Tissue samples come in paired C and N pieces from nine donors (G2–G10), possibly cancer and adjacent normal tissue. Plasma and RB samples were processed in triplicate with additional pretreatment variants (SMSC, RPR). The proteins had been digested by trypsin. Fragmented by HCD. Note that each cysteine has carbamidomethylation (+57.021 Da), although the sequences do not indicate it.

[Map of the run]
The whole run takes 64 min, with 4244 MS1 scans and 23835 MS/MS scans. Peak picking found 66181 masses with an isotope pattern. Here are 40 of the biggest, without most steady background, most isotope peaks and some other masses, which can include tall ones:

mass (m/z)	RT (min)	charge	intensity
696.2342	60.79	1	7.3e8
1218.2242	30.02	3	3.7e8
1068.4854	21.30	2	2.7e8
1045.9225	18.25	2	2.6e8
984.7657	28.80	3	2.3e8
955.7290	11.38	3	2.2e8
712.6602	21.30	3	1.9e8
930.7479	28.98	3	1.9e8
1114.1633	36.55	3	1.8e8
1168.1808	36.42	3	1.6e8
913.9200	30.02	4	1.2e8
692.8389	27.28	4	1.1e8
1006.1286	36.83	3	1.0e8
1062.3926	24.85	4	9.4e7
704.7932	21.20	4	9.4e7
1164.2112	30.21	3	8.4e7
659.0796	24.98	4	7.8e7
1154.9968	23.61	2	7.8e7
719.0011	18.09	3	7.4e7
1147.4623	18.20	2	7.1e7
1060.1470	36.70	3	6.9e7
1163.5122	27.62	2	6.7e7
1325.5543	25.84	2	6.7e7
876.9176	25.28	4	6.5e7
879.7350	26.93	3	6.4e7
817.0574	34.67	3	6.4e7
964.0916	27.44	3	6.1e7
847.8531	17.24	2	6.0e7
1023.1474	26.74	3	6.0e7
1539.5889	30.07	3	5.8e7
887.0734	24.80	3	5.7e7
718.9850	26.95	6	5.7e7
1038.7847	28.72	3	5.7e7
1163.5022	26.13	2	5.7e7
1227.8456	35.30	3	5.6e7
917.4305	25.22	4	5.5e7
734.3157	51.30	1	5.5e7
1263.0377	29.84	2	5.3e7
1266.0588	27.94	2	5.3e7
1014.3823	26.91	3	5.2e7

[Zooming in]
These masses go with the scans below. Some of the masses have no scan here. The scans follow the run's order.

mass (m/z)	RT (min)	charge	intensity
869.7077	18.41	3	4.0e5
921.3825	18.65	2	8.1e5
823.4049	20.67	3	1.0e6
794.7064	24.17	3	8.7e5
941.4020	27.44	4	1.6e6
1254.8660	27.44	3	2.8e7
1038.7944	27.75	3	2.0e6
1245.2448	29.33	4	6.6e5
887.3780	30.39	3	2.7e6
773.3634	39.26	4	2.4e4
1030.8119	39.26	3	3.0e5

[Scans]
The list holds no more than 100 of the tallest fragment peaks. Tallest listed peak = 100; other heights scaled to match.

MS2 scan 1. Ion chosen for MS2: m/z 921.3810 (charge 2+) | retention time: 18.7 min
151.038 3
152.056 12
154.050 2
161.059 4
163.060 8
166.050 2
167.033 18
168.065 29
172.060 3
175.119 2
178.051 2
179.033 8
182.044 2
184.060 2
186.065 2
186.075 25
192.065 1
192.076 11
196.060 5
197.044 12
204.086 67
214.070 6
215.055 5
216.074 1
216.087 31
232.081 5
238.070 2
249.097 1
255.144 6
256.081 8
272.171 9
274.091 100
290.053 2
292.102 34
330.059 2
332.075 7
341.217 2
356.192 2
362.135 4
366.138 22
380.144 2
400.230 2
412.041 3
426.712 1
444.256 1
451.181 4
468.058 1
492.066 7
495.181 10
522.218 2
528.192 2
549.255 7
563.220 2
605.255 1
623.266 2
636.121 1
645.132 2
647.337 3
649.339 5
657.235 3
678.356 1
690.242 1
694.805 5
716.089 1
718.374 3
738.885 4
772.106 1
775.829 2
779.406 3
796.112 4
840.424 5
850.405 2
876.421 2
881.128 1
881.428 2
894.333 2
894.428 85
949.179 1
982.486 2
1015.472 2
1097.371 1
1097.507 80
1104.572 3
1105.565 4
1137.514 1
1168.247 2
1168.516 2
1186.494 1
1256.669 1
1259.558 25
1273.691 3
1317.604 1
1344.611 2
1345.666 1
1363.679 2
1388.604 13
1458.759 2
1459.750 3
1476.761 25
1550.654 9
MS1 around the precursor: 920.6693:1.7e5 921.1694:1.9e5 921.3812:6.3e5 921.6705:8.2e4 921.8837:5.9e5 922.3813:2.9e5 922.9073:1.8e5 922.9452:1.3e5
Assignments: {"HexNAc-2H2O": 168.065, "y1": 175.119, "HexNAc-H2O": 186.075, "HexNAc": 204.086, "y2-17": 255.144, "y2": 272.171, "NeuAc-H2O": 274.091, "NeuAc": 292.102, "y3-17": 356.192, "b3-18": 362.135, "HexHexNAc": 366.138, "b3": 380.144, "y4": 444.256, "b4": 451.181, "b5": 522.218, "Y1^2": 549.255, "b6-18": 605.255, "b6": 623.266, "HexHexNAcNeuAc": 657.235, "y6": 678.356, "y7": 779.406, "Y0": 894.428, "Y1": 1097.507}
Candidates, best first:
- DTYAATPR and O-linked sugar of composition HexNAc1Hex1NeuAc2 (+947.323 Da), position not fixed by the fragments	highly likely

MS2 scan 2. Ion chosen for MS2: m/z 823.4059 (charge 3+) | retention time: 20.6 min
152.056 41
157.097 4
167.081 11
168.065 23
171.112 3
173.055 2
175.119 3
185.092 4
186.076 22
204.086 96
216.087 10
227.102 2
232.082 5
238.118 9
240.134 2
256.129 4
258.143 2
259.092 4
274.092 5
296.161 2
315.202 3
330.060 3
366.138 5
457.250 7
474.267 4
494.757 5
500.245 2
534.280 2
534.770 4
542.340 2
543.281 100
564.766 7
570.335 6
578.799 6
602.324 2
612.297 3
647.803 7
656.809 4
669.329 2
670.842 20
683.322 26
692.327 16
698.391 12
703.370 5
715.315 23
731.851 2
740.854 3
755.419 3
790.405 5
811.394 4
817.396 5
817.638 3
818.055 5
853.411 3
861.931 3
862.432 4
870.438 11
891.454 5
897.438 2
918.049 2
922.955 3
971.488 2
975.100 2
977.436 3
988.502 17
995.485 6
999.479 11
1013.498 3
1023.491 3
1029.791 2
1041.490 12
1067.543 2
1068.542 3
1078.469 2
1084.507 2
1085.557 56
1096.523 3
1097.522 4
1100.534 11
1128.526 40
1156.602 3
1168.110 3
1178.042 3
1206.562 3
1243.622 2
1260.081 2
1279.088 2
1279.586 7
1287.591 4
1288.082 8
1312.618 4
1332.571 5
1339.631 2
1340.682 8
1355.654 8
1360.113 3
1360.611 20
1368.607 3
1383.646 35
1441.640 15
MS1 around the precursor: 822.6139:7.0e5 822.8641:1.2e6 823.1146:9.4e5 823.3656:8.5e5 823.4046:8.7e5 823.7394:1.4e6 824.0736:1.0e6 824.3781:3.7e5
Assignments: {"int(PS-28)": 157.097, "int(PS-18)": 167.081, "int(GD)": 173.055, "int(PS)": 185.092, "int(EP)": 227.102, "int(PSA-18)": 238.118, "int(PSA)": 256.129, "y2-17": 258.143, "int(EE)": 259.092, "int(PPT)": 296.161, "b4": 457.250, "y4": 474.267, "y9^2": 494.757, "b9^2": 500.245, "y10-18^2": 534.280, "y10-17^2": 534.770, "a5": 542.340, "y10^2": 543.281, "b10^2": 564.766, "b5": 570.335, "y11^2": 578.799, "y5": 602.324, "int(PPTSTQ)": 612.297, "b12-18^2": 647.803, "b12^2": 656.809, "y13^2": 670.842, "b13-18^2": 683.322, "b13^2": 692.327, "b6": 698.391, "y6": 703.370, "b14-18^2": 731.851, "b14^2": 740.854, "b7": 755.419, "y7": 790.405, "prec-18^3": 817.396, "b8-17": 853.411, "b8": 870.438, "y8": 891.454, "y9-17": 971.488, "y9": 988.502, "b9": 999.479, "y10-18": 1067.543, "y10-17": 1068.542, "y10": 1085.557, "b21^2": 1097.522, "a10": 1100.534, "b10": 1128.526, "y11": 1156.602, "y12": 1243.622, "b12": 1312.618, "y13": 1340.682, "a13": 1355.654, "b13": 1383.646}
Candidates, best first:
- RATQLQGDEEPSAPPTSTQAQQK	almost certain

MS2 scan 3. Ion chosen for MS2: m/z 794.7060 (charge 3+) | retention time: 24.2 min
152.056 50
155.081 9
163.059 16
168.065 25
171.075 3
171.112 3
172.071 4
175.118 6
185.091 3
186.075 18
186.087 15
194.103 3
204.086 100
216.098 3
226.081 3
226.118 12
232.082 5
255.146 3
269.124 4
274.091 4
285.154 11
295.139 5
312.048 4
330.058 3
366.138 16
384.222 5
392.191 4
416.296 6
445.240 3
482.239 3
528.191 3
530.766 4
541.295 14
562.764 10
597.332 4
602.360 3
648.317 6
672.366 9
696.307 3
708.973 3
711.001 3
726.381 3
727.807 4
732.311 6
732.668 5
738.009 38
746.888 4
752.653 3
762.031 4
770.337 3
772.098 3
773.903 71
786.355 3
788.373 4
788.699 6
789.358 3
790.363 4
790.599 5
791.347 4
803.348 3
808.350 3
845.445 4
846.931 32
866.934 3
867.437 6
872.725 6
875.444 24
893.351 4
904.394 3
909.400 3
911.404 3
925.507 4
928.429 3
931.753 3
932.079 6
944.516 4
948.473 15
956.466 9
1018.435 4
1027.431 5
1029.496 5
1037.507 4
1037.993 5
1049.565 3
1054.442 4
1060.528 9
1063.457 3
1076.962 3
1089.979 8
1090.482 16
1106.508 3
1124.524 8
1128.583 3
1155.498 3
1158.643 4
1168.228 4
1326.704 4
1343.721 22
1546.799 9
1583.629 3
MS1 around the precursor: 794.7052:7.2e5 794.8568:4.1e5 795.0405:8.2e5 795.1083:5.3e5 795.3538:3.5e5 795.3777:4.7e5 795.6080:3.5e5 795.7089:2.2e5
Assignments: {"HexNAc-2H2O": 168.065, "y1": 175.118, "HexNAc-H2O": 186.075, "b2": 186.087, "HexNAc": 204.086, "b3-18": 269.124, "HexHexNAc": 366.138, "y3": 416.296, "Hex2HexNAc": 528.191, "y5": 602.360, "Y0^2": 672.366, "Y1^2": 773.903, "y7": 845.445, "Y1+Fuc^2": 846.931, "Y2^2": 875.444, "b9-17": 911.404, "b9": 928.429, "y8": 944.516, "Y2+Fuc^2": 948.473, "Y3^2": 956.466, "y10": 1158.643, "Y0": 1343.721, "Y1": 1546.799}
Candidates, best first:
- NATLVNEADKLR, glycosylated (about 1038 Da of glycan, composition uncertain)	highly likely

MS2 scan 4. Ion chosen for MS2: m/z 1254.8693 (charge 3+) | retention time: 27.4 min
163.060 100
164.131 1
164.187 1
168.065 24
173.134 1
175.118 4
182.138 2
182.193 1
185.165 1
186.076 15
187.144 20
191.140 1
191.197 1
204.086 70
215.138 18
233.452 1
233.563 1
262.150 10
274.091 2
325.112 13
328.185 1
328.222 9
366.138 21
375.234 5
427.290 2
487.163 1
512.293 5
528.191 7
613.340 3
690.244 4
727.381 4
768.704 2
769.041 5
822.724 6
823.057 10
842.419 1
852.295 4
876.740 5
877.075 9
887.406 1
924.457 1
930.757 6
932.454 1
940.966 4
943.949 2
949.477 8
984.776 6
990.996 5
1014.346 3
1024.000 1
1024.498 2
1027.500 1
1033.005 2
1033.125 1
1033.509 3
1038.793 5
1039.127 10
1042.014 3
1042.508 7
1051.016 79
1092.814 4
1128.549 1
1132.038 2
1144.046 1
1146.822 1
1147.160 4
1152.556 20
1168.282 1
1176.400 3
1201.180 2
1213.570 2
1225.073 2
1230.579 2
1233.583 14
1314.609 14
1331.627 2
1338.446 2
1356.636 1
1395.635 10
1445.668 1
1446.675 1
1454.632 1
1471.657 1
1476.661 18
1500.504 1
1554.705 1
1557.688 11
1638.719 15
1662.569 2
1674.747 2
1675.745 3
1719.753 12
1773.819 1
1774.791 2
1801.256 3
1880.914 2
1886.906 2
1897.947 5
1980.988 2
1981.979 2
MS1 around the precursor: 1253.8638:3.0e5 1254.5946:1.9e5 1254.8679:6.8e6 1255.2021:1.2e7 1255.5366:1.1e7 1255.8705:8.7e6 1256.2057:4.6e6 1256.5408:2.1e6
Assignments: {"HexNAc-2H2O": 168.065, "y1": 175.118, "HexNAc-H2O": 186.076, "a2": 187.144, "HexNAc": 204.086, "b2": 215.138, "y2": 262.150, "int(LVD)": 328.185, "b3": 328.222, "HexHexNAc": 366.138, "y3": 375.234, "b4": 427.290, "y4": 512.293, "Hex2HexNAc": 528.191, "y5": 613.340, "y6": 727.381, "Y2^3": 768.704, "Y2^3+i": 769.041, "Y3^3": 822.724, "Y3^3+i": 823.057, "y14^2": 842.419, "Y4^3": 876.740, "Y4^3+i": 877.075, "Y5^3": 930.757, "Y0^2": 949.477, "y8": 1027.500, "Y1^2": 1051.016, "y9": 1128.549, "Y2^2": 1152.556, "Y3^2": 1233.583, "Y4^2": 1314.609, "y11": 1356.636, "Y5^2": 1395.635, "y12-17": 1454.632, "y12": 1471.657, "Y0": 1897.947}
Candidates, best first:
- TILVDNNTWNNTHISR plus an N-glycan of composition HexNAc2Hex9 (+1864.634 Da), site not determined	highly likely

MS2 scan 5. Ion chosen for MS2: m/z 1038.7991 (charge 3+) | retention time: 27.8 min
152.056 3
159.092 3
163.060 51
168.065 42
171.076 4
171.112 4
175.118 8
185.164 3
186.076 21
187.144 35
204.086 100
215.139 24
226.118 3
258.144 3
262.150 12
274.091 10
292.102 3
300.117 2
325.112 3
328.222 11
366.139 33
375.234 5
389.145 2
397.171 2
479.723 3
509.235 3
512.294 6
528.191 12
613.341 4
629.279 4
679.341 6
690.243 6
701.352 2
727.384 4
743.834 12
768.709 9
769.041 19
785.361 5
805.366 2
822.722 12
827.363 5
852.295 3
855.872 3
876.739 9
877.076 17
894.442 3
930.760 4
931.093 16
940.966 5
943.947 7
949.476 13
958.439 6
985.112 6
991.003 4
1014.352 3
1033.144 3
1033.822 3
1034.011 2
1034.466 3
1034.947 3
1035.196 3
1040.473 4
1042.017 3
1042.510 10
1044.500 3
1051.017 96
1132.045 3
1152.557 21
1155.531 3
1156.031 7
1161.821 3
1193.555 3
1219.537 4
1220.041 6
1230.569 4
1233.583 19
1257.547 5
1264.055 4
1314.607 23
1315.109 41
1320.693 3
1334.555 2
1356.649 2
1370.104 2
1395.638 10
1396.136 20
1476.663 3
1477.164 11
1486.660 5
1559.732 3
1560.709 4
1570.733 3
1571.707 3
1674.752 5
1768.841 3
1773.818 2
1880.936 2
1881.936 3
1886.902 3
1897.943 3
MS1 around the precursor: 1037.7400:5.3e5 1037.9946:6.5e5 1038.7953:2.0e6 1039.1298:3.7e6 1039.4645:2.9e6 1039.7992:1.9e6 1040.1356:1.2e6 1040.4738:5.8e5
Assignments: {"imm W": 159.092, "HexNAc-2H2O": 168.065, "y1": 175.118, "HexNAc-H2O": 186.076, "a2": 187.144, "HexNAc": 204.086, "b2": 215.139, "y2": 262.150, "b3": 328.222, "HexHexNAc": 366.139, "y3": 375.234, "y4": 512.294, "Hex2HexNAc": 528.191, "y5": 613.341, "y6": 727.384, "Y2^3": 768.709, "Y2^3+i": 769.041, "Y3^3": 822.722, "Y4^3": 876.739, "Y4^3+i": 877.076, "Y5^3": 930.760, "Y0^2": 949.476, "Y1^2": 1051.017, "Y2^2": 1152.557, "Y3^2": 1233.583, "Y4^2": 1314.607, "Y4^2+i": 1315.109, "y11": 1356.649, "Y5^2": 1395.638, "Y5^2+i": 1396.136, "y13": 1570.733, "Y0": 1897.943}
Candidates, best first:
- TILVDNNTWNNTHISR with an N-glycan of about 1216 Da, composition not settled	highly likely

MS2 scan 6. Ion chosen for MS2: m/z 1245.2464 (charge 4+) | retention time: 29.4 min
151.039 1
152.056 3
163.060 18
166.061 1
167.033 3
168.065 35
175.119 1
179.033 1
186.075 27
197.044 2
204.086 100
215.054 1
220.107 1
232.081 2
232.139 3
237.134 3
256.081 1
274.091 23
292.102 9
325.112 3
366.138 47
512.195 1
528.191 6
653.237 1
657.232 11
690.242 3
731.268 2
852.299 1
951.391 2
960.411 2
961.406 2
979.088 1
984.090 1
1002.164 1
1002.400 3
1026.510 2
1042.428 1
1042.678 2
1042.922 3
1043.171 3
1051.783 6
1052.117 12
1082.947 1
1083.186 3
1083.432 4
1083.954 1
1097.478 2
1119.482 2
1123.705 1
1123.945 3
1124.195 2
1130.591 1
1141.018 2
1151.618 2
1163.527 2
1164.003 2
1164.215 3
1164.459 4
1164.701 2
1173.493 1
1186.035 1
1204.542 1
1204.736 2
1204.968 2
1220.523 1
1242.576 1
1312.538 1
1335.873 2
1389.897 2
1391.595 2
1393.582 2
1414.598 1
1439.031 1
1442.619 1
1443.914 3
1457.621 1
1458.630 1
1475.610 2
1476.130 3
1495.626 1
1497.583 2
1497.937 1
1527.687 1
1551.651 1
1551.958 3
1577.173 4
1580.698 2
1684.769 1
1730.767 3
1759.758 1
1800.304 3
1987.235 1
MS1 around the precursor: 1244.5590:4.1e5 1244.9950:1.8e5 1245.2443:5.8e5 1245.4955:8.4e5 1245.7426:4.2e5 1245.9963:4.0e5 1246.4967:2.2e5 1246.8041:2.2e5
Assignments: {"HexNAc-2H2O": 168.065, "y1": 175.119, "HexNAc-H2O": 186.075, "HexNAc": 204.086, "y2": 232.139, "NeuAc-H2O": 274.091, "NeuAc": 292.102, "HexHexNAc": 366.138, "HexHexNAcFuc": 512.195, "Hex2HexNAc": 528.191, "HexHexNAcNeuAc": 657.232, "y9": 960.411, "Y5^4": 961.406, "Y0^3": 984.090, "Y1^3": 1051.783, "Y1^3+i": 1052.117, "y10": 1097.478, "y20^2": 1119.482, "Y3^3": 1173.493, "b13-17": 1391.595, "y12": 1414.598, "Y0^2": 1475.610, "Y1^2": 1577.173, "Y3^2": 1759.758}
Candidates, best first:
- GYYNQSEAGSHTLQWMHGCELGPDGR carrying about 2028 Da of N-glycan of unsettled composition	highly likely

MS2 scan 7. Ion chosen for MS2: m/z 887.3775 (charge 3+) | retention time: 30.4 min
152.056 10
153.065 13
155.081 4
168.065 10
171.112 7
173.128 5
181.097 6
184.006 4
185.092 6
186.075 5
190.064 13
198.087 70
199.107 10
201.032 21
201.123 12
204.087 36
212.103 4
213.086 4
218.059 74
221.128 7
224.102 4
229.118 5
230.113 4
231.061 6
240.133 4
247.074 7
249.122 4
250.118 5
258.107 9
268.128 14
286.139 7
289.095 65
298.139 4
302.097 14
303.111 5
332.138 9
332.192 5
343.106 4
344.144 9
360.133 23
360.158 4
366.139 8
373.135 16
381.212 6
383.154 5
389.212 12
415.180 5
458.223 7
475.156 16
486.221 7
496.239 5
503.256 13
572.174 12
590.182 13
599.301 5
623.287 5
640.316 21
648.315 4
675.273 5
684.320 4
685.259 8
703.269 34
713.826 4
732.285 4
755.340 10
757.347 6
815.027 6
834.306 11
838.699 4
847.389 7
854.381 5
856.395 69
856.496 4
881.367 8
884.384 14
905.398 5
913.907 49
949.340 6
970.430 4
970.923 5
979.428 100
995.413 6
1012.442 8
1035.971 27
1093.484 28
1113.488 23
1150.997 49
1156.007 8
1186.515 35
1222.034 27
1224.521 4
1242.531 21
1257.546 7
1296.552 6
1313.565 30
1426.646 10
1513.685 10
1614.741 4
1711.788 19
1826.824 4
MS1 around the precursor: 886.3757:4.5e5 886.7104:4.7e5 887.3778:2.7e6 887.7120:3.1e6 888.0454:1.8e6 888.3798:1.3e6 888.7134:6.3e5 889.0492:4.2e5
Assignments: {"int(PT-28)": 171.112, "int(SL-28)": 173.128, "int(PT-18)": 181.097, "int(DP-28)": 185.092, "a2": 190.064, "int(PT)": 199.107, "int(SL)": 201.123, "int(TQ-18)": 212.103, "int(DP)": 213.086, "b2": 218.059, "int(DI)": 229.118, "int(TQ)": 230.113, "int(DD)": 231.061, "int(MD)": 247.074, "int(QE)": 258.107, "int(PTS-18)": 268.128, "int(PTS)": 286.139, "b3": 289.095, "int(ADD)": 302.097, "int(CAA)": 303.111, "a4": 332.138, "y3": 332.192, "int(DDI)": 344.144, "b4": 360.133, "int(DIM)": 360.158, "int(QED)": 373.135, "y4": 389.212, "int(ADDI)": 415.180, "b5": 475.156, "y5": 503.256, "b6-18": 572.174, "b6": 590.182, "int(PTSLAE)": 599.301, "y6-17": 623.287, "y6": 640.316, "a7": 675.273, "b7-18": 685.259, "b7": 703.269, "y13^2": 713.826, "y7": 755.340, "y14^2": 757.347, "y23^3": 815.027, "b8": 834.306, "y16-18^2": 847.389, "y16^2": 856.395, "prec-18^3": 881.367, "y8": 884.384, "y17-17^2": 905.398, "y17^2": 913.907, "b9": 949.340, "y18-18^2": 970.430, "y18-17^2": 970.923, "y18^2": 979.428, "y9-17": 995.413, "y9": 1012.442, "y19^2": 1035.971, "y20^2": 1093.484, "y10": 1113.488, "y21^2": 1150.997, "y22^2": 1186.515, "y23^2": 1222.034, "y11-18": 1224.521, "y11": 1242.531, "y12-17": 1296.552, "y12": 1313.565, "y13": 1426.646, "y14": 1513.685, "y15": 1614.741, "y16": 1711.788, "y17": 1826.824}
Candidates, best first:
- GCAADDIMDPTSLAETQEDHNGGQK	almost certain

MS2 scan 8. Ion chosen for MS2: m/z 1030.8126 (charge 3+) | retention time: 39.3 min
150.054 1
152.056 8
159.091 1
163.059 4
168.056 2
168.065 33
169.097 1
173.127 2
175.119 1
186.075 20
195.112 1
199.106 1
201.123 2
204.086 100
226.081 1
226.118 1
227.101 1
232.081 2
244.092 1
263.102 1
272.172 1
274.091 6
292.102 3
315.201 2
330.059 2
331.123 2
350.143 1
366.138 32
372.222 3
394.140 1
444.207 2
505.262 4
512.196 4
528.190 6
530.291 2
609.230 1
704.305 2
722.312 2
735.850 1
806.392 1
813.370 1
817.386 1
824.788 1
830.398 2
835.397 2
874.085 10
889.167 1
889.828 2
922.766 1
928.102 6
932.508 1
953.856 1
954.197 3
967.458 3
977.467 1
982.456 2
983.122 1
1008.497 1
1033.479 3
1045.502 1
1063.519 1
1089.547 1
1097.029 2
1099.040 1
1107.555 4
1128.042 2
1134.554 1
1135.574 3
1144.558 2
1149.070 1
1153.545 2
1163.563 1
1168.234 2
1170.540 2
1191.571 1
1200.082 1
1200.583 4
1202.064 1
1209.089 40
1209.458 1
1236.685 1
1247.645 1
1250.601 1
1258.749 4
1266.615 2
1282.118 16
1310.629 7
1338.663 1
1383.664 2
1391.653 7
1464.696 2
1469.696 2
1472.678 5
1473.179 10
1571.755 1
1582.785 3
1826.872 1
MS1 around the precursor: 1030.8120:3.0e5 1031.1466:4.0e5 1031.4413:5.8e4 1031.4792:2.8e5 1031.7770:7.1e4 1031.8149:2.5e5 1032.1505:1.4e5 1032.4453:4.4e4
Assignments: {"imm W": 159.091, "HexNAc-2H2O": 168.065, "int(PA)": 169.097, "a2": 173.127, "HexNAc-H2O": 186.075, "b2": 201.123, "HexNAc": 204.086, "int(GPA)": 226.118, "int(QD)": 244.092, "int(DF)": 263.102, "y3": 315.201, "int(SQD)": 331.123, "HexHexNAc": 366.138, "y4": 372.222, "int(DFM)": 394.140, "b4": 444.207, "HexHexNAcFuc": 512.196, "Hex2HexNAc": 528.190, "y6": 530.291, "b6-18": 704.305, "b6": 722.312, "Y1^3": 806.392, "y9-17": 813.370, "b7-18": 817.386, "y9": 830.398, "b7": 835.397, "Y2^3": 874.085, "Y2+Fuc^3": 922.766, "Y3^3": 928.102, "y10": 967.458, "y11-17": 1063.519, "Y0^2": 1107.555, "b9": 1134.554, "Y1^2": 1209.089, "b10": 1247.645, "y12": 1266.615, "Y1+Fuc^2": 1282.118, "Y2^2": 1310.629, "Y2+Fuc^2": 1383.664, "Y3^2": 1391.653, "Y4^2": 1472.678, "Y4^2+i": 1473.179}
Candidates, best first:
- LSQDFMILWLHGENGTGPAK, glycosylated (about 876 Da of glycan, composition uncertain)	highly likely

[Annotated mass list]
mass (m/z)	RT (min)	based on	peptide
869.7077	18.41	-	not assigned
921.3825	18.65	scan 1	DTYAATPR plus O-linked sugar of composition HexNAc1Hex1NeuAc2 (+947.323 Da), site not determined
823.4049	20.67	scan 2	RATQLQGDEEPSAPPTSTQAQQK
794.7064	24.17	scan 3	NATLVNEADKLR, glycosylated (about 1038 Da of glycan, composition uncertain)
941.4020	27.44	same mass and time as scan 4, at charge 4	TILVDNNTWNNTHISR plus an N-glycan of composition HexNAc2Hex9 (+1864.634 Da), site not determined
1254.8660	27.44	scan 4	TILVDNNTWNNTHISR, carrying an N-glycan of composition HexNAc2Hex9 (+1864.634 Da) at an undetermined site
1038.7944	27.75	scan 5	TILVDNNTWNNTHISR carrying about 1216 Da of N-glycan of unsettled composition
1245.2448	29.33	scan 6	GYYNQSEAGSHTLQWMHGCELGPDGR, glycosylated (about 2028 Da of glycan, composition uncertain)
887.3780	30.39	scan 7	GCAADDIMDPTSLAETQEDHNGGQK
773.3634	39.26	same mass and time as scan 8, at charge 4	LSQDFMILWLHGENGTGPAK, glycosylated (about 876 Da of glycan, composition uncertain)
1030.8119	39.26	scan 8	LSQDFMILWLHGENGTGPAK, glycosylated (about 876 Da of glycan, composition uncertain)